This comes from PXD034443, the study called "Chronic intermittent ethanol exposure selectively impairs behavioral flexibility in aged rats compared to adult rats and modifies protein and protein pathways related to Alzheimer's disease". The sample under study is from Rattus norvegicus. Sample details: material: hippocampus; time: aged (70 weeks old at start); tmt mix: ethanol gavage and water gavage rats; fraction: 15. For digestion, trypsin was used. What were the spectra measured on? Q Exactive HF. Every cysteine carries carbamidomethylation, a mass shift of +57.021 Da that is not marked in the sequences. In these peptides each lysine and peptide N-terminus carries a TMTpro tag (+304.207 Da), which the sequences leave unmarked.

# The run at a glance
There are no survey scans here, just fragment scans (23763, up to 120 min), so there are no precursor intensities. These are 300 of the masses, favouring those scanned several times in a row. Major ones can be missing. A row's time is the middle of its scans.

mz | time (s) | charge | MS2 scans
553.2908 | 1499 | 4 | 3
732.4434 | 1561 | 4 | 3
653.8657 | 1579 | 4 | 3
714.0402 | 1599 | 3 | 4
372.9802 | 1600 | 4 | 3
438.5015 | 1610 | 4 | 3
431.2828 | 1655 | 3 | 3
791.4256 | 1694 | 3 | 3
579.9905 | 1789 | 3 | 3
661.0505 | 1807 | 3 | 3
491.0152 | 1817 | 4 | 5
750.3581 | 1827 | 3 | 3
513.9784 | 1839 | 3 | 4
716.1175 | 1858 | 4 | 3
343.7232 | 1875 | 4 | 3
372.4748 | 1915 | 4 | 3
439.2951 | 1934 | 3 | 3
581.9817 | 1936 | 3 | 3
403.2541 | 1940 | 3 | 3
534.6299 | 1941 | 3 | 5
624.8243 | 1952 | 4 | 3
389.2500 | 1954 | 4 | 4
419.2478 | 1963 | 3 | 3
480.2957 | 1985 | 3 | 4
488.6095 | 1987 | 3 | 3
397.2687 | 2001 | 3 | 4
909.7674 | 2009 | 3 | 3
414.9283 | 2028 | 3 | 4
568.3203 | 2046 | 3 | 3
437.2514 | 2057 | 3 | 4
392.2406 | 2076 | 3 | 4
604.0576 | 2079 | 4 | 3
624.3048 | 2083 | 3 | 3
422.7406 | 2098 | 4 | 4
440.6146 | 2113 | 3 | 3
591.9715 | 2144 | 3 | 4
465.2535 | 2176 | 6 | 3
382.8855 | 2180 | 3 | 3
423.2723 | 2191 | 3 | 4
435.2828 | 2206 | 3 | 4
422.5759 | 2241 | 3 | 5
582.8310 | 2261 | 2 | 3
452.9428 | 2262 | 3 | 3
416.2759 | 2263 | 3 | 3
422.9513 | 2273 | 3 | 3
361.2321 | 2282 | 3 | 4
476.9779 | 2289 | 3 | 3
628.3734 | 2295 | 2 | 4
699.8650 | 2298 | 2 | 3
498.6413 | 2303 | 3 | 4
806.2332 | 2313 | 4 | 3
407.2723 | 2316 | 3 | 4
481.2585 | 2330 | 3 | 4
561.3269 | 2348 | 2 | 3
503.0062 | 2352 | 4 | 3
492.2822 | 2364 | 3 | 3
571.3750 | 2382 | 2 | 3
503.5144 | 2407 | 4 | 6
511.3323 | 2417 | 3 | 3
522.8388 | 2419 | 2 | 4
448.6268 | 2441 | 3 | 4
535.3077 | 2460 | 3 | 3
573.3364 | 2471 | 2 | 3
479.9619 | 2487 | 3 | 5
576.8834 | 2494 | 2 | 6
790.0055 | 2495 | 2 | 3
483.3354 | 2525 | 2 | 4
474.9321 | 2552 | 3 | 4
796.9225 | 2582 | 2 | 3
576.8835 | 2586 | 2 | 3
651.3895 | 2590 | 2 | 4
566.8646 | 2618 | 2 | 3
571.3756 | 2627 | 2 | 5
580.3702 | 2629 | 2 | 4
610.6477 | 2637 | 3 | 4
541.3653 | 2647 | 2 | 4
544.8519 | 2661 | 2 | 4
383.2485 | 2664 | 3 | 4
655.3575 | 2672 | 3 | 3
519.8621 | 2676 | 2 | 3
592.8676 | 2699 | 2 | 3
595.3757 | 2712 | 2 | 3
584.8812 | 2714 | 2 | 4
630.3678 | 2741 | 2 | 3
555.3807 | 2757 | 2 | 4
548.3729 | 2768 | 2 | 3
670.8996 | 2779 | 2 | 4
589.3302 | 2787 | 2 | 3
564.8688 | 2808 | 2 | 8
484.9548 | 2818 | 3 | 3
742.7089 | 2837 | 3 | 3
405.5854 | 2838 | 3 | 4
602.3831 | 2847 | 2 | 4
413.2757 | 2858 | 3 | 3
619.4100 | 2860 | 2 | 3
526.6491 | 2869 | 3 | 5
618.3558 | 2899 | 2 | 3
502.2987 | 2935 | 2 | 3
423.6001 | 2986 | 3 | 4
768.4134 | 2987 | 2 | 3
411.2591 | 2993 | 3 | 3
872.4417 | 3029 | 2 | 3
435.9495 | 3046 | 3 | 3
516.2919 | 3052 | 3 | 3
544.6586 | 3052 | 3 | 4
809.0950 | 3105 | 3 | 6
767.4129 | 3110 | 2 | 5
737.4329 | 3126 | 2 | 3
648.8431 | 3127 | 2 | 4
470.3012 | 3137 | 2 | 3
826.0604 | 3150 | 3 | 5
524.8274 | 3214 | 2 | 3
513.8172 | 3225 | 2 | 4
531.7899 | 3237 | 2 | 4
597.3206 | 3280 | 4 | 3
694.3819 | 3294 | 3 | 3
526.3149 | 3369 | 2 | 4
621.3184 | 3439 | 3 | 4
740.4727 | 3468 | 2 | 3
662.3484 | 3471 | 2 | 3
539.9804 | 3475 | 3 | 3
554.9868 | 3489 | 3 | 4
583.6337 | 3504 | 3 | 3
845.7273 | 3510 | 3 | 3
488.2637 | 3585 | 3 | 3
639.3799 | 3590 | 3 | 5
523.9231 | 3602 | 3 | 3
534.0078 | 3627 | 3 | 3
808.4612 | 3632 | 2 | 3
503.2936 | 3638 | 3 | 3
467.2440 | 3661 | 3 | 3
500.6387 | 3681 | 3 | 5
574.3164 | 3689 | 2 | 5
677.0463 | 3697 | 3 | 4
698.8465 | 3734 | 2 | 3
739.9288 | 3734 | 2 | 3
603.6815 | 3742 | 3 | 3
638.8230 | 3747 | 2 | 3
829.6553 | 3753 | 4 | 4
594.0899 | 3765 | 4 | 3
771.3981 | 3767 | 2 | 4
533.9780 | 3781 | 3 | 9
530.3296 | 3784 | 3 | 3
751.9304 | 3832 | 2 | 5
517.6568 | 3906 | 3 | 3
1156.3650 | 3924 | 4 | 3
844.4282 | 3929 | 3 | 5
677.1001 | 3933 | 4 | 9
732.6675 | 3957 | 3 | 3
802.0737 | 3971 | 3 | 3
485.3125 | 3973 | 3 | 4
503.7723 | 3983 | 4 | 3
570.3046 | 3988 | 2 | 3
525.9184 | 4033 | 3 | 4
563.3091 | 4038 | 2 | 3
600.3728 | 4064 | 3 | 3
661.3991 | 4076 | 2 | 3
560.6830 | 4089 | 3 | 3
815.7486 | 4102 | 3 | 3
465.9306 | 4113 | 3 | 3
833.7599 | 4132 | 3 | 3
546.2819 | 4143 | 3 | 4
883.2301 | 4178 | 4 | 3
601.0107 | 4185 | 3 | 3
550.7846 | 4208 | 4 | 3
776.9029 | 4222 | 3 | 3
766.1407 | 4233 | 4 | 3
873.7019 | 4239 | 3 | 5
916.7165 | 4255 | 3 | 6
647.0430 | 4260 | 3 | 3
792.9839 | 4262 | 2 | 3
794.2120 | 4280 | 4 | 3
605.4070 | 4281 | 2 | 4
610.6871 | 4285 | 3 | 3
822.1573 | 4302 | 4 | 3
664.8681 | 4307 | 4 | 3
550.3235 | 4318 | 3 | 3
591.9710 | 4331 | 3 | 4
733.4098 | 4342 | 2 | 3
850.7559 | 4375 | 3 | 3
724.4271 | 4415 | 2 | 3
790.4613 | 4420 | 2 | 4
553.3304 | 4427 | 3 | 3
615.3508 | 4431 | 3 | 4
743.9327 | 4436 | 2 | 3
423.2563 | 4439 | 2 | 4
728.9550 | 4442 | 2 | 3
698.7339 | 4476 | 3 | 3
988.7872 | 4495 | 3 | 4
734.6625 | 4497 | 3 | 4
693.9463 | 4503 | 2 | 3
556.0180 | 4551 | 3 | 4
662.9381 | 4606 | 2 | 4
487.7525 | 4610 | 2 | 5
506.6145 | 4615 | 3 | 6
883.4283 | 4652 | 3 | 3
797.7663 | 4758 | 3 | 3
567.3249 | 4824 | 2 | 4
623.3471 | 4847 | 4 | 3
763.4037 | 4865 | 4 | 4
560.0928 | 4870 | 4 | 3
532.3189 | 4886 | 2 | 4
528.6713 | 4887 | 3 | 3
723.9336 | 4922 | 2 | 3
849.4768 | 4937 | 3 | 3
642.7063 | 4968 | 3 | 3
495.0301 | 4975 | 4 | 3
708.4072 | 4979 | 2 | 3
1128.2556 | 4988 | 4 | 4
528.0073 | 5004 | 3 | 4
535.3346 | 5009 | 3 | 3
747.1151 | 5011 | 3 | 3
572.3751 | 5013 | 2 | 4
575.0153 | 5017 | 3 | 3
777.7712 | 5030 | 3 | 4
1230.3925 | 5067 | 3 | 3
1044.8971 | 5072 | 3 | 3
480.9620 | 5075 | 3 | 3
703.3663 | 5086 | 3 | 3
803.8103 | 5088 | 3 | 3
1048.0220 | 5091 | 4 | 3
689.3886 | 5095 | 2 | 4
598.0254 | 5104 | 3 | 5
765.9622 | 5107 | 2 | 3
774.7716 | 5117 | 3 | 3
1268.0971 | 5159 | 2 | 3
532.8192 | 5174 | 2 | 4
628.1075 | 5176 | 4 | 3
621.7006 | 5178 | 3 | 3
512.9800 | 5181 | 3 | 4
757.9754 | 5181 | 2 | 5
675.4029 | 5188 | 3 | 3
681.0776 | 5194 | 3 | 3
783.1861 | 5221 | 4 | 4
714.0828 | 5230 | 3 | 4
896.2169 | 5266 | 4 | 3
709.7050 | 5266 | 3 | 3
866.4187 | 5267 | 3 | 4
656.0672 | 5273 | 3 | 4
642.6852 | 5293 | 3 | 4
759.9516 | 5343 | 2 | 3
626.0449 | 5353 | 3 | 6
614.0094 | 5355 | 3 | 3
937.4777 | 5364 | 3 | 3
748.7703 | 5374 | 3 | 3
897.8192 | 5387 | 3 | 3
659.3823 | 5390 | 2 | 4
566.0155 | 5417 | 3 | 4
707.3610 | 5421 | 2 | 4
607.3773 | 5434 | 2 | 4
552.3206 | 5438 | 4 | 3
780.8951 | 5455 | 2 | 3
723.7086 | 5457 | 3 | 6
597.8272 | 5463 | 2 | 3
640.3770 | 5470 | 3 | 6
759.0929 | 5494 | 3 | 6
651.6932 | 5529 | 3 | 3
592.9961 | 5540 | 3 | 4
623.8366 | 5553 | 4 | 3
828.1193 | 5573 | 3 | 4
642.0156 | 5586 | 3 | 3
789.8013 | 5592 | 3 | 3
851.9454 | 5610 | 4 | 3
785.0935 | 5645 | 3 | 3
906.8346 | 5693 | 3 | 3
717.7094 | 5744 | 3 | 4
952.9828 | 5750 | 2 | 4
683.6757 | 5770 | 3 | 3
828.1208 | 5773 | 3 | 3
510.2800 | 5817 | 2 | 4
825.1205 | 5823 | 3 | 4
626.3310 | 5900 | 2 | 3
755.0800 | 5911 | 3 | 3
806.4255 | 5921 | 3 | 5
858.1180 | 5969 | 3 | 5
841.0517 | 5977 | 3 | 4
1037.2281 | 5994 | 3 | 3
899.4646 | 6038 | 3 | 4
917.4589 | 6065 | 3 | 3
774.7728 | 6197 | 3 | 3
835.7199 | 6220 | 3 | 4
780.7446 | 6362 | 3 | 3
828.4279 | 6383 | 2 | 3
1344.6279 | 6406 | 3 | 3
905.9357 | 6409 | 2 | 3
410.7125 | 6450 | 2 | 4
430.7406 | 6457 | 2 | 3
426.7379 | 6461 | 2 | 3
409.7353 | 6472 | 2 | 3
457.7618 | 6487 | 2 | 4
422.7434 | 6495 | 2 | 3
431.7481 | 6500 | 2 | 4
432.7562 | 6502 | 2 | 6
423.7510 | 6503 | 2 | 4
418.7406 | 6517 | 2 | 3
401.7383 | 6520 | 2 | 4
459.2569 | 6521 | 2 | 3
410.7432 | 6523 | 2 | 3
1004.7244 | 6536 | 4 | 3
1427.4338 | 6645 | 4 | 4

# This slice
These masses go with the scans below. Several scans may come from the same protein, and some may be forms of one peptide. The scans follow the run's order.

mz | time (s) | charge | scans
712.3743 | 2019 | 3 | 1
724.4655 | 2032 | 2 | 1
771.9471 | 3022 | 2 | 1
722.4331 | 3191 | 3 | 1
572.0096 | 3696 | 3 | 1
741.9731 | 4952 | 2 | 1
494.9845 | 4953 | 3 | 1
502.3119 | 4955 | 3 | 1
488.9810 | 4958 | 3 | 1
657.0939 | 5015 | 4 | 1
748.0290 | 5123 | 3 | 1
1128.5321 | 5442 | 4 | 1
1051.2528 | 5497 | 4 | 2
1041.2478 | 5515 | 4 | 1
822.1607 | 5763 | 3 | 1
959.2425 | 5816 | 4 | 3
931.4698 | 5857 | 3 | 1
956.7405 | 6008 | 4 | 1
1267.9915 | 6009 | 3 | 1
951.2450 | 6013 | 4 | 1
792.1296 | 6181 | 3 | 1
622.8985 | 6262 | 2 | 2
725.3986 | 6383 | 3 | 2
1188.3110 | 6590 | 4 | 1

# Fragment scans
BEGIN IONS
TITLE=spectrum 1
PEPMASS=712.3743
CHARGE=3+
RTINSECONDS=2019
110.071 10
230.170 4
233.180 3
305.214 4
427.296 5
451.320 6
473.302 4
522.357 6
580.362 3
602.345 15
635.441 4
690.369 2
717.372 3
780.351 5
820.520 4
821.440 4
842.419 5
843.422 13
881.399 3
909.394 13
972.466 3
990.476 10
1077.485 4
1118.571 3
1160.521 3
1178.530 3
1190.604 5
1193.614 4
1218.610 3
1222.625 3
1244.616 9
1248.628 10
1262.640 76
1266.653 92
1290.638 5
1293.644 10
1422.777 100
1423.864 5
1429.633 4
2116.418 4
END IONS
What it could be:
1. EGCEEPATHNALAK (probable)
Protein: Clathrin heavy chain 1 (Cltc, P11442)
Identified fragments: 451.320 [y1 +K], 522.357 [y2 +A], 635.441 [y3 +L], 820.520 [y5 +NA], 780.351 [b4], 909.394 [b5 +E], 1077.485 [b7 +PA], 1178.530 [b8 +T], 1429.633 [b10 +HN], 842.419 [y13-H2O++], 1160.521 [b8-H2O], 881.399 [a5], 110.071 [Imm-H], 305.214 [whole tag]

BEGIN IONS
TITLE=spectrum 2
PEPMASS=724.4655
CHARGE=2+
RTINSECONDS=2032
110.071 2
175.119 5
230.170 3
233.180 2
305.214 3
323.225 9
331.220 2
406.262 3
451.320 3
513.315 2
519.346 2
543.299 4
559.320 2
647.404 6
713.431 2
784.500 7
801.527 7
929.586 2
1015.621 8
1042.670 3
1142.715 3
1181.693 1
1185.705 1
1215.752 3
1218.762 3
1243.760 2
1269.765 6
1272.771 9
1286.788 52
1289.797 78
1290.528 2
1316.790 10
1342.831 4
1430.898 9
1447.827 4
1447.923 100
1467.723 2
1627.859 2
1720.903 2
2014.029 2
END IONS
What it could be:
1. TIQPPRK (probable)
Protein: Isoform 2 of Leukocyte surface antigen CD47 (Cd47, P97829-2) (or a close relative)
Identified fragments: 451.320 [y1 +K], 801.527 [y4 +PPR], 929.586 [y5 +Q], 1042.670 [y6 +I], 406.262 [b1 +T], 519.346 [b2 +I], 647.404 [b3 +Q], 784.500 [y4-NH3], 1447.923 [precursor], 305.214 [whole tag]

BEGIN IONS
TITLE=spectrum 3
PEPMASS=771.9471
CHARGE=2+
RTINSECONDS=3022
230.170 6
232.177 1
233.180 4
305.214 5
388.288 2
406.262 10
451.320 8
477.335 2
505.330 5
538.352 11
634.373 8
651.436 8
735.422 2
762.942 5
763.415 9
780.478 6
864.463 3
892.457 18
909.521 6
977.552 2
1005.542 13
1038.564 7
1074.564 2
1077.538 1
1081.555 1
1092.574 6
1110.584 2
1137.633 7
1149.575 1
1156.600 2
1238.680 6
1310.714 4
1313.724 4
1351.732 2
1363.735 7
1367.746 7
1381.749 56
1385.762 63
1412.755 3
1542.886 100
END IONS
What it could be:
1. TVEEELSK (secure)
Protein: Protein phosphatase inhibitor 2 (Ppp1r2, P50411)
Identified fragments: 451.320 [y1 +K], 538.352 [y2 +S], 651.436 [y3 +L], 780.478 [y4 +E], 909.521 [y5 +E], 1038.564 [y6 +E], 1137.633 [y7 +V], 406.262 [b1 +T], 505.330 [b2 +V], 634.373 [b3 +E], 763.415 [b4 +E], 892.457 [b5 +E], 1005.542 [b6 +L], 1092.574 [b7 +S], 1074.564 [b7-H2O], 477.335 [a2], 735.422 [a4], 864.463 [a5], 977.552 [a6], 762.942 [precursor-H2O++], 1542.886 [precursor], 305.214 [whole tag]

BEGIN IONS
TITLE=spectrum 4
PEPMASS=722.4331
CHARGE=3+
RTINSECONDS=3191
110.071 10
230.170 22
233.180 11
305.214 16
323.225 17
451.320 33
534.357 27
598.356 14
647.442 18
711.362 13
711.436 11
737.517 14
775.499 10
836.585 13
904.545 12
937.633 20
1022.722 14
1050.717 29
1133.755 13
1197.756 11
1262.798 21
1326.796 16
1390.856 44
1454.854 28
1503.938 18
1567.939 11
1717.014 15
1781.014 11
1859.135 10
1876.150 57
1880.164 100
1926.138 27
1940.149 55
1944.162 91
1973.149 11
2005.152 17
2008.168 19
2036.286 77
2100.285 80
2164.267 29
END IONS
What it could be:
1. KVTLM[+15.9949]EQLM[+15.9949]K (secure)
Protein: RCG40012, isoform CRA_a (Pgm2l1, A6I6M0)
Identified fragments: 451.320 [y1 +K], 598.356 [y2 +M[+15.9949]], 711.436 [y3 +L], 737.517 [b1 +K], 836.585 [b2 +V], 937.633 [b3 +T], 1050.717 [b4 +L], 1197.756 [b5 +M[+15.9949]], 1326.796 [b6 +E], 1454.854 [b7 +Q], 1567.939 [b8 +L], 534.357 [y2-CH4SO], 647.442 [y3-CH4SO], 775.499 [y4-CH4SO], 904.545 [y5-CH4SO], 1133.755 [b5-CH4SO], 1262.798 [b6-CH4SO], 1390.856 [b7-CH4SO], 1503.938 [b8-CH4SO], 1022.722 [a4], 305.214 [whole tag]

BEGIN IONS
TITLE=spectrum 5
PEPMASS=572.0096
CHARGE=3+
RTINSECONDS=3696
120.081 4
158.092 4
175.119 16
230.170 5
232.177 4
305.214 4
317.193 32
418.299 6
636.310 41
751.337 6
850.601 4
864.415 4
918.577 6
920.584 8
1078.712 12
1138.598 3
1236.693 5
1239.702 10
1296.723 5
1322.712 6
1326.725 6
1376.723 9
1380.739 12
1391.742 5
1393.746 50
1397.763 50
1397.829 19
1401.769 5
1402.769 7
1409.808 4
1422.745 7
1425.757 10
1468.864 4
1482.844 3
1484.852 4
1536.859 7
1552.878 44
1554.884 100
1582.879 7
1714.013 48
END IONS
What it could be:
1. LKIDFGDAAR (secure)
Protein: Guanine nucleotide-binding protein G(i) subunit alpha-1 (Gnai1, P10824)
Identified fragments: 175.119 [y1 +R], 317.193 [y3 +AA], 636.310 [y6 +FGD], 751.337 [y7 +D], 864.415 [y8 +I], 1296.723 [y9 +K], 418.299 [b1 +L], 850.601 [b2 +K], 1078.712 [b4 +ID], 1397.829 [b7 +FGD], 1468.864 [b8 +A], 158.092 [y1-NH3], 1714.013 [precursor], 120.081 [Imm-F], 305.214 [whole tag]

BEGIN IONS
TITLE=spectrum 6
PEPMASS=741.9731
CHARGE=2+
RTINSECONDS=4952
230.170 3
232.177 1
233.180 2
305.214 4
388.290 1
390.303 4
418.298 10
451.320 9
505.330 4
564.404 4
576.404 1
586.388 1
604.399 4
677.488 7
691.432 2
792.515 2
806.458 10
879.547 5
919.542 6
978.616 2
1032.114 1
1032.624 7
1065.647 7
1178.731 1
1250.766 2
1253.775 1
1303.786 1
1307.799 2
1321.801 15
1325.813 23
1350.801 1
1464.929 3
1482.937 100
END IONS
What it could be:
1. ISVSDLLK (secure)
Protein: Isoform 2 of Leukocyte surface antigen CD47 (Cd47, P97829-2) (or a close relative)
Identified fragments: 451.320 [y1 +K], 564.404 [y2 +L], 677.488 [y3 +L], 792.515 [y4 +D], 879.547 [y5 +S], 978.616 [y6 +V], 1065.647 [y7 +S], 418.298 [b1 +I], 505.330 [b2 +S], 604.399 [b3 +V], 691.432 [b4 +S], 806.458 [b5 +D], 919.542 [b6 +L], 1032.624 [b7 +L], 586.388 [b3-H2O], 390.303 [a1], 576.404 [a3], 1482.937 [precursor], 305.214 [whole tag]

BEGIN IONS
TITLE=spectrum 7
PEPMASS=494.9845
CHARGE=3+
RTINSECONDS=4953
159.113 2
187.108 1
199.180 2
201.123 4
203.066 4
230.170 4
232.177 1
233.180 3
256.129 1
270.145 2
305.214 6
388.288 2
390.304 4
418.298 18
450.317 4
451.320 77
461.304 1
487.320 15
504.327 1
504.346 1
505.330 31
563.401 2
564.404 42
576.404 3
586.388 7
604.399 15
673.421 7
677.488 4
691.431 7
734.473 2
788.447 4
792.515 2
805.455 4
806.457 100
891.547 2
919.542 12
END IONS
The same neutral mass as scan 6, in a different charge state and at about the same time. Shared peaks include that scan's b3, b4, b5, b6, y1, y2, y3 and y4.
What it could be:
1. ISVSDLLK (secure)
Protein: Isoform 2 of Leukocyte surface antigen CD47 (Cd47, P97829-2) (or a close relative)
Identified fragments: 451.320 [y1 +K], 564.404 [y2 +L], 677.488 [y3 +L], 792.515 [y4 +D], 418.298 [b1 +I], 505.330 [b2 +S], 604.399 [b3 +V], 691.431 [b4 +S], 806.457 [b5 +D], 919.542 [b6 +L], 487.320 [b2-H2O], 586.388 [b3-H2O], 673.421 [b4-H2O], 788.447 [b5-H2O], 390.304 [a1], 576.404 [a3], 891.547 [a6], 159.113 [internal SV-CO], 187.108 [internal SV], 203.066 [internal SD], 305.214 [whole tag]

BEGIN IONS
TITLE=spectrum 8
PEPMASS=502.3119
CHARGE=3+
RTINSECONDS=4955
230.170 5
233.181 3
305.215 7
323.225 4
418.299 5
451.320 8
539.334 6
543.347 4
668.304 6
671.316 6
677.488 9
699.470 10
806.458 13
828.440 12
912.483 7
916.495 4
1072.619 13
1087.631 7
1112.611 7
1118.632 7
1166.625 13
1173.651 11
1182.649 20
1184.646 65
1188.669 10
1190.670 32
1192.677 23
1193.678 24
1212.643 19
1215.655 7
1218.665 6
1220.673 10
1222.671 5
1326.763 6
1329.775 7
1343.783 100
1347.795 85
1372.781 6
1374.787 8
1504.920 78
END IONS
What it could be:
1. ISVSDLLK + a sodium ion in place of a proton (+21.982 Da) (site open) (outside chance)
Protein: Isoform 2 of Leukocyte surface antigen CD47 (Cd47, P97829-2) (or a close relative), if the peptide is right
Identified fragments: 451.320 [y1 +K], 677.488 [y3 +LL], 1087.631 [y7], 418.299 [b1 +I], 828.440 [b5], 1504.920 [precursor], 305.215 [whole tag]

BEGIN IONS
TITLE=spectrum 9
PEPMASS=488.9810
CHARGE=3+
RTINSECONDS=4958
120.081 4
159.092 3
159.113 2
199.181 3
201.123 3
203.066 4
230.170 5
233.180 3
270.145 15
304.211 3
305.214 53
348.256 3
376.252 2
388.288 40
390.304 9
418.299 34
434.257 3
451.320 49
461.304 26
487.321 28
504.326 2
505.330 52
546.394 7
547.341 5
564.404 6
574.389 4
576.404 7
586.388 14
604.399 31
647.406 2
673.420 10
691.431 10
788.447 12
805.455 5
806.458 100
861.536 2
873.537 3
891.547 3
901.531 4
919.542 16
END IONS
What it could be: no confident match

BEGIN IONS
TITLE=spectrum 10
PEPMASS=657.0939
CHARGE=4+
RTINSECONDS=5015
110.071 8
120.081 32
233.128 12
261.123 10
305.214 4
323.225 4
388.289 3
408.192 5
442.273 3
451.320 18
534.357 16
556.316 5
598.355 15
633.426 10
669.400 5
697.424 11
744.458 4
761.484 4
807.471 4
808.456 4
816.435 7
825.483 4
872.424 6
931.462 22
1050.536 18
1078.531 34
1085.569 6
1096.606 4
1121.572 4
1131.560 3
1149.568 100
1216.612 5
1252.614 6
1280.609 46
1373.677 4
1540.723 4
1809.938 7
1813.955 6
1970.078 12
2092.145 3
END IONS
What it could be:
1. HNIM[+15.9949]DFAMPYFIQVM[+15.9949]K (secure)
Protein: Clathrin heavy chain 1 (Cltc, P11442)
Identified fragments: 451.320 [y1 +K], 598.355 [y2 +M[+15.9949]], 697.424 [y3 +V], 825.483 [y4 +Q], 1809.938 [y12], 442.273 [b1 +H], 556.316 [b2 +N], 669.400 [b3 +I], 816.435 [b4 +M[+15.9949]], 931.462 [b5 +D], 1078.531 [b6 +F], 1149.568 [b7 +A], 1280.609 [b8 +M], 1540.723 [b10 +PY], 534.357 [y2-CH4SO], 633.426 [y3-CH4SO], 761.484 [y4-CH4SO], 807.471 [y4-H2O], 808.456 [y4-NH3], 1085.569 [b7-CH4SO], 1131.560 [b7-H2O], 1216.612 [b8-CH4SO], 1050.536 [a6], 1121.572 [a7], 1252.614 [a8], 233.128 [internal PY-CO], 261.123 [internal PY], 408.192 [internal PYF], 110.071 [Imm-H], 120.081 [Imm-F], 305.214 [whole tag]

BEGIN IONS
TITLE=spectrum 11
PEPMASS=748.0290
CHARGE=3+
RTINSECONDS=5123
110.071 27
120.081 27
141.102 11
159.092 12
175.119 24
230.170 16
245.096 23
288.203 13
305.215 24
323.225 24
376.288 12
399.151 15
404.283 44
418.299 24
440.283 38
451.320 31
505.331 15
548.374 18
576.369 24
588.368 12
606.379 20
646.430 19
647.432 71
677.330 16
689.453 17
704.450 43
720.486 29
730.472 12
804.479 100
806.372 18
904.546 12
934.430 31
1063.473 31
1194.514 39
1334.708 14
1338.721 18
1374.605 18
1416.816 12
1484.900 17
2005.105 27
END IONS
What it could be:
1. LSALDPM[+15.9949]MEQEMEEIR (probable)
Protein: non-specific serine/threonine protein kinase (Stk4, A0A8I5Y708)
Identified fragments: 175.119 [y1 +R], 288.203 [y2 +I], 677.330 [y5 +MEE], 806.372 [y6 +E], 934.430 [y7 +Q], 1063.473 [y8 +E], 1194.514 [y9 +M], 418.299 [b1 +L], 505.331 [b2 +S], 576.369 [b3 +A], 689.453 [b4 +L], 804.479 [b5 +D], 1374.605 [y11-CH4SO], 548.374 [a3], 305.215 [whole tag]

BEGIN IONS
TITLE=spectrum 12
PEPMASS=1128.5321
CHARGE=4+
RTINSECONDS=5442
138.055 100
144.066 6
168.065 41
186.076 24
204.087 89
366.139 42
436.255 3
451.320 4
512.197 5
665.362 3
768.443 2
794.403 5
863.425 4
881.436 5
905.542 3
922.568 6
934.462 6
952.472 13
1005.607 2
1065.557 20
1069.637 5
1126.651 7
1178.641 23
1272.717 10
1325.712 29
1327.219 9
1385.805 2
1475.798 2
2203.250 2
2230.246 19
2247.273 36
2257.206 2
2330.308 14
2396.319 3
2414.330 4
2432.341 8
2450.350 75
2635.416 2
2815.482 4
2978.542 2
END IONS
What it could be:
1. MTQESALIFPFLNK plus an N-glycan near 2264 Da; its composition is open (probable)
Protein: Cell adhesion molecule 3 (Cadm3, Q1WIM3)
Identified fragments: 451.320 [y1 +K], 922.568 [y5], 1069.637 [y6 +F], 436.255 [b1 +M], 665.362 [b3 +TQ], 794.403 [b4 +E], 881.436 [b5 +S], 952.472 [b6 +A], 1065.557 [b7 +L], 1178.641 [b8 +I], 1325.712 [b9 +F], 905.542 [y5-NH3], 863.425 [b5-H2O], 934.462 [b6-H2O], 138.055 [HexNAc fragment], 144.066 [HexNAc fragment], 168.065 [HexNAc-2H2O], 186.076 [HexNAc-H2O], 204.087 [HexNAc], 366.139 [HexHexNAc], 512.197 [HexHexNAcFuc], 1327.219 [Y2++], 2247.273 [Y0], 2450.350 [Y1], 2815.482 [Y3]

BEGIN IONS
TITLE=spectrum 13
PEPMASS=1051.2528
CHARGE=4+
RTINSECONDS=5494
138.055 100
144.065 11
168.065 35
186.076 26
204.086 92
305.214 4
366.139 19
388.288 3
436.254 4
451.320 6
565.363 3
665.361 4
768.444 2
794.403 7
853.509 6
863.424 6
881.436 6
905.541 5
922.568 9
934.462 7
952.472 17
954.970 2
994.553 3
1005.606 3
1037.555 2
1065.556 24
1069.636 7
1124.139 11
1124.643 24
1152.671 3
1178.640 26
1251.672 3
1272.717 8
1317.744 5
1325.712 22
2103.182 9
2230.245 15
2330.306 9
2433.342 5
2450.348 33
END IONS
What it could be:
1. MTQESALIFPFLNK carrying about 1955 Da of N-glycan of unsettled composition (probable)
Protein: Cell adhesion molecule 3 (Cadm3, Q1WIM3)
Identified fragments: 451.320 [y1 +K], 565.363 [y2 +N], 922.568 [y5 +PFL], 1069.636 [y6 +F], 436.254 [b1 +M], 665.361 [b3 +TQ], 794.403 [b4 +E], 881.436 [b5 +S], 952.472 [b6 +A], 1065.556 [b7 +L], 1178.640 [b8 +I], 1325.712 [b9 +F], 905.541 [y5-NH3], 863.424 [b5-H2O], 934.462 [b6-H2O], 1037.555 [a7], 138.055 [HexNAc fragment], 144.065 [HexNAc fragment], 168.065 [HexNAc-2H2O], 186.076 [HexNAc-H2O], 204.086 [HexNAc], 366.139 [HexHexNAc], 1124.139 [Y0++], 2450.348 [Y1], 305.214 [whole tag], 1124.643 [Y0++ iso1]

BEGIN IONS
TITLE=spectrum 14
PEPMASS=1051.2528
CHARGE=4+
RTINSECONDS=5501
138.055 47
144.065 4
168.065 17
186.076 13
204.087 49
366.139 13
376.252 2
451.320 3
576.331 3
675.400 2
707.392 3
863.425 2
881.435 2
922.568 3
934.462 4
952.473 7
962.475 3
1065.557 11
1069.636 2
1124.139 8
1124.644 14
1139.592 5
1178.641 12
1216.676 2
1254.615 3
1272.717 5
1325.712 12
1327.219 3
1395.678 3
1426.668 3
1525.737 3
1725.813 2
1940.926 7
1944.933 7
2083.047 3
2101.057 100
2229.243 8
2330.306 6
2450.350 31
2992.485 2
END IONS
What it could be:
1. MTQESALIFPFLNK carrying about 1955 Da of N-glycan of unsettled composition (probable)
Protein: Cell adhesion molecule 3 (Cadm3, Q1WIM3)
Identified fragments: 451.320 [y1 +K], 922.568 [y5], 1069.636 [y6 +F], 881.435 [b5], 952.473 [b6 +A], 1065.557 [b7 +L], 1178.641 [b8 +I], 1325.712 [b9 +F], 863.425 [b5-H2O], 934.462 [b6-H2O], 138.055 [HexNAc fragment], 144.065 [HexNAc fragment], 168.065 [HexNAc-2H2O], 186.076 [HexNAc-H2O], 204.087 [HexNAc], 366.139 [HexHexNAc], 1124.139 [Y0++], 1327.219 [Y2++], 2450.350 [Y1], 1124.644 [Y0++ iso1]

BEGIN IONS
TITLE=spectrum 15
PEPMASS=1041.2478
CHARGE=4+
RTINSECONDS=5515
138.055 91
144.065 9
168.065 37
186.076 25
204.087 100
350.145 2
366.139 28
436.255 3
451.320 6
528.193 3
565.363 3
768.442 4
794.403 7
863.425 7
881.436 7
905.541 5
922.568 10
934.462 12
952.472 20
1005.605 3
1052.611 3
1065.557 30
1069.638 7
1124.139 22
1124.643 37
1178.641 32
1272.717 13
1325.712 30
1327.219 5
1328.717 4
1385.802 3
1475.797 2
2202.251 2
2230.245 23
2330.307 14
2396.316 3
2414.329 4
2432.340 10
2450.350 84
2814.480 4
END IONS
What it could be:
1. MTQESALIFPFLNK with an N-glycan of about 1915 Da, composition not settled (probable)
Protein: Cell adhesion molecule 3 (Cadm3, Q1WIM3)
Identified fragments: 451.320 [y1 +K], 565.363 [y2 +N], 922.568 [y5 +PFL], 1069.638 [y6 +F], 436.255 [b1 +M], 794.403 [b4 +TQE], 881.436 [b5 +S], 952.472 [b6 +A], 1065.557 [b7 +L], 1178.641 [b8 +I], 1325.712 [b9 +F], 905.541 [y5-NH3], 1052.611 [y6-NH3], 863.425 [b5-H2O], 934.462 [b6-H2O], 138.055 [HexNAc fragment], 144.065 [HexNAc fragment], 168.065 [HexNAc-2H2O], 186.076 [HexNAc-H2O], 204.087 [HexNAc], 366.139 [HexHexNAc], 528.193 [Hex2HexNAc], 1124.139 [Y0++], 1327.219 [Y2++], 2450.350 [Y1], 1124.643 [Y0++ iso1]

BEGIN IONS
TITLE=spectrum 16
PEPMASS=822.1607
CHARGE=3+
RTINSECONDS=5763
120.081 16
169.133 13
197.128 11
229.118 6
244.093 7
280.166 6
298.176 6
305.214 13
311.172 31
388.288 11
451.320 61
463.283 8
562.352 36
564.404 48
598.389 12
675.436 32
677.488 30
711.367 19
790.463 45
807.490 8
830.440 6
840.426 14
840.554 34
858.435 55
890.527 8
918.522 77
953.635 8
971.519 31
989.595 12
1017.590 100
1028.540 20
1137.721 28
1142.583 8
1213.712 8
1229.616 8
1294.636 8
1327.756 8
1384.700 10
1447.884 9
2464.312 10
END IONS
What it could be:
1. GTVLDQVPVNPSLYLIK (secure)
Protein: Spindlin-1 (Spin1, Q4V8J7)
Identified fragments: 451.320 [y1 +K], 564.404 [y2 +I], 677.488 [y3 +L], 840.554 [y4 +Y], 953.635 [y5 +L], 1137.721 [y7 +PS], 1447.884 [y10 +PVN], 463.283 [b2 +GT], 562.352 [b3 +V], 675.436 [b4 +L], 790.463 [b5 +D], 918.522 [b6 +Q], 1017.590 [b7 +V], 1213.712 [b9 +PV], 1327.756 [b10 +N], 890.527 [a6], 989.595 [a7], 169.133 [internal VP-CO], 197.128 [internal VP], 229.118 [internal LD], 244.093 [internal DQ], 280.166 [internal PSL-H2O], 298.176 [internal PSL], 311.172 [internal PVN], 305.214 [whole tag]

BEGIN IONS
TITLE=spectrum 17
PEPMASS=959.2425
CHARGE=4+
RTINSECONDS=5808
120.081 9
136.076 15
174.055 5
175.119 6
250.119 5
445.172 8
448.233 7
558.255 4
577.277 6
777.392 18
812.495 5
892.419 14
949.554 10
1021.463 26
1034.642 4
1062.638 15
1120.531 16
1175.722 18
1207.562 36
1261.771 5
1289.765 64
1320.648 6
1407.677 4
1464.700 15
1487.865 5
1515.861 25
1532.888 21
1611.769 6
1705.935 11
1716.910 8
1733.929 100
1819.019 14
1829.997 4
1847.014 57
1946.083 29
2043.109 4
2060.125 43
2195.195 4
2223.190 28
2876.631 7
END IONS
What it could be:
1. AVVHTHLLNPEW[+31.9898]LVNYFGSLSVEDSLECLR (probable)
Protein: Clathrin heavy chain 1 (Cltc, P11442)
Identified fragments: 175.119 [y1 +R], 448.233 [y3 +CL], 577.277 [y4 +E], 777.392 [y6 +SL], 892.419 [y7 +D], 1021.463 [y8 +E], 1120.531 [y9 +V], 1207.562 [y10 +S], 1320.648 [y11 +L], 1407.677 [y12 +S], 1464.700 [y13 +G], 1611.769 [y14 +F], 812.495 [b5], 949.554 [b6 +H], 1062.638 [b7 +L], 1175.722 [b8 +L], 1289.765 [b9 +N], 1515.861 [b11 +PE], 1733.929 [b12 +W[+31.9898]], 1847.014 [b13 +L], 1946.083 [b14 +V], 2060.125 [b15 +N], 2223.190 [b16 +Y], 1716.910 [b12-NH3], 1829.997 [b13-NH3], 2043.109 [b15-NH3], 1034.642 [a7], 1261.771 [a9], 1487.865 [a11], 1705.935 [a12], 1819.019 [a13], 2195.195 [a16], 445.172 [internal PEW[+31.9898]], 558.255 [internal PEW[+31.9898]L], 120.081 [Imm-F], 136.076 [Imm-Y]

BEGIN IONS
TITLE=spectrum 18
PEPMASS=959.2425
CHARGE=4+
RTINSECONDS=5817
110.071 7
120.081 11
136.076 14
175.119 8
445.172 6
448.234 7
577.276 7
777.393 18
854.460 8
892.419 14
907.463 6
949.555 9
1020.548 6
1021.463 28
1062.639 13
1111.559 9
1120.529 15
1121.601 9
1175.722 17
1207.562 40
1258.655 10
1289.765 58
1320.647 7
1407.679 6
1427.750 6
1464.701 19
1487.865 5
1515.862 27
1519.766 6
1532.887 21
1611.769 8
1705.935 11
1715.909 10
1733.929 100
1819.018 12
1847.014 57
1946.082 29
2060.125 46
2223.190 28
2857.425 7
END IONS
Same precursor as scan 17 and at about the same time. Shared peaks include scan 17's y7, y8, y9, y10, y11, y12, y13 and y14.
What it could be:
1. AVVHTHLLNPEW[+31.9898]LVNYFGSLSVEDSLECLR (probable)
Protein: Clathrin heavy chain 1 (Cltc, P11442)
Identified fragments: 175.119 [y1 +R], 448.234 [y3 +CL], 577.276 [y4 +E], 777.393 [y6 +SL], 892.419 [y7 +D], 1021.463 [y8 +E], 1120.529 [y9 +V], 1207.562 [y10 +S], 1320.647 [y11 +L], 1407.679 [y12 +S], 1464.701 [y13 +G], 1611.769 [y14 +F], 949.555 [b6], 1062.639 [b7 +L], 1175.722 [b8 +L], 1289.765 [b9 +N], 1515.862 [b11 +PE], 1733.929 [b12 +W[+31.9898]], 1847.014 [b13 +L], 1946.082 [b14 +V], 2060.125 [b15 +N], 2223.190 [b16 +Y], 1715.909 [b12-H2O], 1487.865 [a11], 1705.935 [a12], 1819.018 [a13], 445.172 [internal PEW[+31.9898]], 110.071 [Imm-H], 120.081 [Imm-F], 136.076 [Imm-Y]

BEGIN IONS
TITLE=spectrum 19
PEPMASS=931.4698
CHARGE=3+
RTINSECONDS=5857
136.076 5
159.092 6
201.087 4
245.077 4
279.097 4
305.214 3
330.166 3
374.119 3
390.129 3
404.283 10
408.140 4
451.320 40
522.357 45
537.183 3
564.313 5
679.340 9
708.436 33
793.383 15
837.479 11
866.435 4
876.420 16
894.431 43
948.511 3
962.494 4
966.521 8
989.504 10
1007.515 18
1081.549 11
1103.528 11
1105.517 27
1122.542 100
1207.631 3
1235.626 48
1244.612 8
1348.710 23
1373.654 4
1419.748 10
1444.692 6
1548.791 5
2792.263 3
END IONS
What it could be:
1. VCDNTLDIIAEYDEEWAK (secure)
Protein: Kinesin-associated protein 3 (Kifap3, A0A0G2K0P1)
Identified fragments: 451.320 [y1 +K], 522.357 [y2 +A], 708.436 [y3 +W], 837.479 [y4 +E], 966.521 [y5 +E], 1081.549 [y6 +D], 1244.612 [y7 +Y], 1373.654 [y8 +E], 1444.692 [y9 +A], 404.283 [b1 +V], 564.313 [b2 +C], 679.340 [b3 +D], 793.383 [b4 +N], 894.431 [b5 +T], 1007.515 [b6 +L], 1122.542 [b7 +D], 1235.626 [b8 +I], 1348.710 [b9 +I], 1419.748 [b10 +A], 1548.791 [b11 +E], 948.511 [y5-H2O], 876.420 [b5-H2O], 989.504 [b6-H2O], 1105.517 [b7-NH3], 866.435 [a5], 1207.631 [a8], 201.087 [internal AE], 245.077 [internal DE], 279.097 [internal YD], 330.166 [internal TLD], 374.119 [internal DEE], 390.129 [internal EYD-H2O], 408.140 [internal EYD], 537.183 [internal EYDE], 136.076 [Imm-Y], 159.092 [Imm-W], 305.214 [whole tag]

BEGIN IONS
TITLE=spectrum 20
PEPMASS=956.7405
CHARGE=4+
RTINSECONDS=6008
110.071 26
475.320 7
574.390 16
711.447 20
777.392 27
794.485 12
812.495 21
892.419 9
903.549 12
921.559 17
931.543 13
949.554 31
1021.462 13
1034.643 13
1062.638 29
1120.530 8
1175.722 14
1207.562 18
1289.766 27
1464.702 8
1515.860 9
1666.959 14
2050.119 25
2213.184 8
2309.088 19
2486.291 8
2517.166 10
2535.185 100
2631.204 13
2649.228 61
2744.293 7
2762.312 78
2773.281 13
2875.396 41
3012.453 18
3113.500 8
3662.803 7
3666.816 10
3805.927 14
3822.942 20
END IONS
What it could be: no confident match

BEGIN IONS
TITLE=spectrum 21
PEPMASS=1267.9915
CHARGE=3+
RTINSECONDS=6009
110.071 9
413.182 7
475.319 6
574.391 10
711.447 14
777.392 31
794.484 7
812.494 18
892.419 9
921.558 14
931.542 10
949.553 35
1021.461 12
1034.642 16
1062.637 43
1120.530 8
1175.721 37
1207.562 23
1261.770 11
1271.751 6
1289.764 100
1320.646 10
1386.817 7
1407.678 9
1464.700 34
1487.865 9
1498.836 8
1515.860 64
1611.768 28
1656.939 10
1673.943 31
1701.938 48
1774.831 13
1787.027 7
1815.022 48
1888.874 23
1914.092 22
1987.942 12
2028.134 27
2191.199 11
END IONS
Compared with scan 17, the neutral mass is about 31.99 Da lighter. Shared peaks include that scan's y7, y8, y9, y10, y11, y12, y13 and y14. Shifted by that mass: that scan's b12 to 1701.938, b13 to 1815.022, b14 to 1914.092, b15 to 2028.134, b16 to 2191.199.
What it could be:
1. AVVHTHLLNPEWLVNYFGSLSVEDSLECLR (secure)
Protein: Clathrin heavy chain 1 (Cltc, P11442)
Identified fragments: 777.392 [y6], 892.419 [y7 +D], 1021.461 [y8 +E], 1120.530 [y9 +V], 1207.562 [y10 +S], 1320.646 [y11 +L], 1407.678 [y12 +S], 1464.700 [y13 +G], 1611.768 [y14 +F], 1774.831 [y15 +Y], 1888.874 [y16 +N], 1987.942 [y17 +V], 475.319 [b2 +AV], 574.391 [b3 +V], 711.447 [b4 +H], 812.494 [b5 +T], 949.553 [b6 +H], 1062.637 [b7 +L], 1175.721 [b8 +L], 1289.764 [b9 +N], 1386.817 [b10 +P], 1515.860 [b11 +E], 1701.938 [b12 +W], 1815.022 [b13 +L], 1914.092 [b14 +V], 2028.134 [b15 +N], 2191.199 [b16 +Y], 794.484 [b5-H2O], 931.542 [b6-H2O], 1271.751 [b9-H2O], 1498.836 [b11-NH3], 921.558 [a6], 1034.642 [a7], 1261.770 [a9], 1487.865 [a11], 1673.943 [a12], 1787.027 [a13], 413.182 [internal PEW], 110.071 [Imm-H]

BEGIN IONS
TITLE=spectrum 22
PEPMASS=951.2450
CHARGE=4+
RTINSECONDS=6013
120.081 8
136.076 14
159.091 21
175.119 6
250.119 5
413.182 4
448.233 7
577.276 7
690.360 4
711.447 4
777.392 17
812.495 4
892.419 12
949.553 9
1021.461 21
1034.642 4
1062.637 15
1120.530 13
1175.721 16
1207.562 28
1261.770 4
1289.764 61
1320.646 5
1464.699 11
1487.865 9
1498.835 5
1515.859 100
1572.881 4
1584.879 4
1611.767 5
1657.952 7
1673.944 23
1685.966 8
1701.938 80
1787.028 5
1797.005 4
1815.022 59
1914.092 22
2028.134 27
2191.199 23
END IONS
The same neutral mass as scan 21, at another charge and at about the same time. Shared peaks include that scan's y6, y7, y8, y9, y10, y11, y13 and y14.
What it could be:
1. AVVHTHLLNPEWLVNYFGSLSVEDSLECLR (secure)
Protein: Clathrin heavy chain 1 (Cltc, P11442)
Identified fragments: 175.119 [y1 +R], 448.233 [y3 +CL], 577.276 [y4 +E], 690.360 [y5 +L], 777.392 [y6 +S], 892.419 [y7 +D], 1021.461 [y8 +E], 1120.530 [y9 +V], 1207.562 [y10 +S], 1320.646 [y11 +L], 1464.699 [y13 +GS], 1611.767 [y14 +F], 711.447 [b4], 812.495 [b5 +T], 949.553 [b6 +H], 1062.637 [b7 +L], 1175.721 [b8 +L], 1289.764 [b9 +N], 1515.859 [b11 +PE], 1701.938 [b12 +W], 1815.022 [b13 +L], 1914.092 [b14 +V], 2028.134 [b15 +N], 2191.199 [b16 +Y], 1498.835 [b11-NH3], 1797.005 [b13-H2O], 1034.642 [a7], 1261.770 [a9], 1487.865 [a11], 1673.944 [a12], 1787.028 [a13], 413.182 [internal PEW], 120.081 [Imm-F], 136.076 [Imm-Y], 159.091 [Imm-W]

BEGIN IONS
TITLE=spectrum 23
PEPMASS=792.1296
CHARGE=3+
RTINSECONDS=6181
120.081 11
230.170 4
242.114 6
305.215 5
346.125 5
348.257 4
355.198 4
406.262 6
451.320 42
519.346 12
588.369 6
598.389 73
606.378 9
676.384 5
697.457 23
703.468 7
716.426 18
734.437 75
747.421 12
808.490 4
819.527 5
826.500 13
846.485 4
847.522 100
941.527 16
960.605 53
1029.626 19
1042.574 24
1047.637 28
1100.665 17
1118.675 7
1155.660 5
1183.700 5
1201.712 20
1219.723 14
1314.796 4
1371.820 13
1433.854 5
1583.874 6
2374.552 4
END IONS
What it could be:
1. TISQLLSATLTDEVFK (secure)
Protein: Replication protein A 32 kDa subunit (Rpa2, Q63528)
Identified fragments: 451.320 [y1 +K], 598.389 [y2 +F], 697.457 [y3 +V], 826.500 [y4 +E], 941.527 [y5 +D], 1042.574 [y6 +T], 1155.660 [y7 +L], 406.262 [b1 +T], 519.346 [b2 +I], 606.378 [b3 +S], 734.437 [b4 +Q], 847.522 [b5 +L], 960.605 [b6 +L], 1047.637 [b7 +S], 1118.675 [b8 +A], 1219.723 [b9 +T], 1433.854 [b11 +LT], 808.490 [y4-H2O], 588.369 [b3-H2O], 716.426 [b4-H2O], 1029.626 [b7-H2O], 1100.665 [b8-H2O], 1201.712 [b9-H2O], 1314.796 [b10-H2O], 819.527 [a5], 346.125 [internal TDE], 120.081 [Imm-F], 305.215 [whole tag]

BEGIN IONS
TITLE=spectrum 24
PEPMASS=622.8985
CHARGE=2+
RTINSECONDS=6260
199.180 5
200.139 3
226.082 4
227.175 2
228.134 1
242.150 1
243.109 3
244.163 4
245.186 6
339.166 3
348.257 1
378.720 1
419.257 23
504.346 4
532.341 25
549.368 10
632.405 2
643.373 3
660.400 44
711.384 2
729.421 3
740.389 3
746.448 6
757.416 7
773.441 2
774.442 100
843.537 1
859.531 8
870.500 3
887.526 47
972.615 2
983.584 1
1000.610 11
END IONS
What it could be:
1. NLQNLLIL (secure)
Protein: Clathrin heavy chain 1 (Cltc, P11442)
Identified fragments: 245.186 [y2 +IL], 419.257 [b1 +N], 532.341 [b2 +L], 660.400 [b3 +Q], 774.442 [b4 +N], 887.526 [b5 +L], 1000.610 [b6 +L], 227.175 [y2-H2O], 643.373 [b3-NH3], 757.416 [b4-NH3], 870.500 [b5-NH3], 983.584 [b6-NH3], 504.346 [a2], 632.405 [a3], 746.448 [a4], 859.531 [a5], 972.615 [a6], 200.139 [internal NL-CO], 228.134 [internal NL], 242.150 [internal LQ], 243.109 [internal QN]

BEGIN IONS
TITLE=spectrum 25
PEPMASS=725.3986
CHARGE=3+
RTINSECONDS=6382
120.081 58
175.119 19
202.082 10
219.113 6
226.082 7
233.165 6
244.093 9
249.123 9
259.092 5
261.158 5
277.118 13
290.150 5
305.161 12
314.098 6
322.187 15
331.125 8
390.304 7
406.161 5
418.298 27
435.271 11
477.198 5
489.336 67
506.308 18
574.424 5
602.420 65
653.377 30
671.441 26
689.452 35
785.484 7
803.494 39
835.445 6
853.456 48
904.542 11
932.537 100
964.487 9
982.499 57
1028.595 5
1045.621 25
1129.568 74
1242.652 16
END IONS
What it could be:
1. IAISNELFEEAFAIFR (secure)
Protein: Clathrin heavy chain 1 (Cltc, P11442)
Identified fragments: 175.119 [y1 +R], 322.187 [y2 +F], 435.271 [y3 +I], 506.308 [y4 +A], 653.377 [y5 +F], 853.456 [y7 +EA], 982.499 [y8 +E], 1129.568 [y9 +F], 1242.652 [y10 +L], 418.298 [b1 +I], 489.336 [b2 +A], 602.420 [b3 +I], 689.452 [b4 +S], 803.494 [b5 +N], 932.537 [b6 +E], 1045.621 [b7 +L], 305.161 [y2-NH3], 835.445 [y7-H2O], 964.487 [y8-H2O], 671.441 [b4-H2O], 785.484 [b5-H2O], 1028.595 [b7-NH3], 390.304 [a1], 574.424 [a3], 904.542 [a6], 202.082 [internal SN], 219.113 [internal AF], 226.082 [internal NE-H2O], 233.165 [internal LF-CO], 244.093 [internal NE], 249.123 [internal FE-CO], 259.092 [internal EE], 261.158 [internal LF], 277.118 [internal FE], 290.150 [internal AFA], 331.125 [internal SNE], 406.161 [internal FEE], 477.198 [internal FEEA], 120.081 [Imm-F]

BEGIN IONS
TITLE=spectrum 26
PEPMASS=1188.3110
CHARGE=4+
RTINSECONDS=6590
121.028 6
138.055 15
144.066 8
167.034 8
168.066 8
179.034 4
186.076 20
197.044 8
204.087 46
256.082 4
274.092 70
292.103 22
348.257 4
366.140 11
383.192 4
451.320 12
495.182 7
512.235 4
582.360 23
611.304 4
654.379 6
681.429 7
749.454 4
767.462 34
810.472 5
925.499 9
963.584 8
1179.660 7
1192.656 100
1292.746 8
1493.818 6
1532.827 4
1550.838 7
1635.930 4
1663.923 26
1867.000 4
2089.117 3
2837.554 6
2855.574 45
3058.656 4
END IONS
What it could be:
1. TFTIPVTDINSGIPGIDEVMK with O-linked sugar of composition HexNAc2Hex2NeuAc4 (+1894.646 Da) (unlocalised) (probable)
Protein: Leucine rich repeat containing 4C (Predicted), isoform CRA_a (Lrrc4c, A6HNL6)
Identified fragments: 451.320 [y1 +K], 582.360 [y2 +M], 681.429 [y3 +V], 810.472 [y4 +E], 925.499 [y5 +D], 1192.656 [y8 +PGI], 2089.117 [y17], 654.379 [b3 +TFT], 767.462 [b4 +I], 963.584 [b6 +PV], 1179.660 [b8 +TD], 1292.746 [b9 +I], 1493.818 [b11 +NS], 1550.838 [b12 +G], 1663.923 [b13 +I], 749.454 [b4-H2O], 1532.827 [b12-H2O], 1635.930 [a13], 138.055 [HexNAc fragment], 144.066 [HexNAc fragment], 168.066 [HexNAc-2H2O], 186.076 [HexNAc-H2O], 204.087 [HexNAc], 274.092 [NeuAc-H2O], 292.103 [NeuAc], 366.140 [HexHexNAc], 2855.574 [Y0], 3058.656 [Y1], 383.192 [internal PGID], 512.235 [internal PGIDE], 611.304 [internal PGIDEV]

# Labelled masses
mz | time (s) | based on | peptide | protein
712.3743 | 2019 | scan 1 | EGCEEPATHNALAK | Cltc
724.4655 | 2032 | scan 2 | TIQPPRK | Cd47 (or a close relative)
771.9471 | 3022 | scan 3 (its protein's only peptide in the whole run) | TVEEELSK | Ppp1r2 (rests on one peptide)
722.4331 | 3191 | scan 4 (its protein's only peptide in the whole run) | KVTLM[+15.9949]EQLM[+15.9949]K | Pgm2l1 (rests on one peptide)
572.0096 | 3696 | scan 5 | LKIDFGDAAR | Gnai1
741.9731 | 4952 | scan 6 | ISVSDLLK | Cd47 (or a close relative)
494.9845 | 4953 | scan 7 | ISVSDLLK | Cd47 (or a close relative)
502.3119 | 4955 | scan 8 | ISVSDLLK with a sodium ion in place of a proton (+21.982 Da); the site is not settled (only a guess) | Cd47 (or a close relative), if the peptide is right
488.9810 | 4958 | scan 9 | unassigned | -
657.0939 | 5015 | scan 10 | HNIM[+15.9949]DFAMPYFIQVM[+15.9949]K | Cltc
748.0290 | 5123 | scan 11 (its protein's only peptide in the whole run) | LSALDPM[+15.9949]MEQEMEEIR | Stk4 (rests on one peptide)
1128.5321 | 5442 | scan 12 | MTQESALIFPFLNK plus an N-glycan near 2264 Da; its composition is open | Cadm3
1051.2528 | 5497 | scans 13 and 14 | MTQESALIFPFLNK with an N-glycan of about 1955 Da, composition not settled | Cadm3
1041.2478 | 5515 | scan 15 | MTQESALIFPFLNK, glycosylated (about 1915 Da of glycan, composition uncertain) | Cadm3
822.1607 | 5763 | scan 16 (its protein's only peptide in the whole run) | GTVLDQVPVNPSLYLIK | Spin1 (rests on one peptide)
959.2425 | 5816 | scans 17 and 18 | AVVHTHLLNPEW[+31.9898]LVNYFGSLSVEDSLECLR | Cltc
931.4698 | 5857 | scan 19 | VCDNTLDIIAEYDEEWAK | Kifap3
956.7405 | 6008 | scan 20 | unassigned | -
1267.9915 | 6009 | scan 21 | AVVHTHLLNPEWLVNYFGSLSVEDSLECLR | Cltc
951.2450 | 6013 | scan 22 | AVVHTHLLNPEWLVNYFGSLSVEDSLECLR | Cltc
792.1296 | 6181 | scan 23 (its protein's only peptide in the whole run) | TISQLLSATLTDEVFK | Rpa2 (rests on one peptide)
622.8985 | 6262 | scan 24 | NLQNLLIL | Cltc
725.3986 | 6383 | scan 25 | IAISNELFEEAFAIFR | Cltc
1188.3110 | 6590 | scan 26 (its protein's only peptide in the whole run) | TFTIPVTDINSGIPGIDEVMK + O-linked sugar of composition HexNAc2Hex2NeuAc4 (+1894.646 Da) (site open) | Lrrc4c (rests on one peptide)

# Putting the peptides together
- Scans 1, 10, 17, 18, 21, 22, 24 and 25: 5 peptides of Clathrin heavy chain 1 (Cltc, P11442). These scans cover residues 639-668, 868-881, 1023-1030, 1058-1073 and 1589-1604 of its 1675 residues.
- Scans 2, 6 and 7: 2 peptides of Isoform 2 of Leukocyte surface antigen CD47 (Cd47, P97829-2). These scans cover residues 83-90 and 293-299 of its 318 residues. Each could also come from a close relative. Scan 8 may belong here too.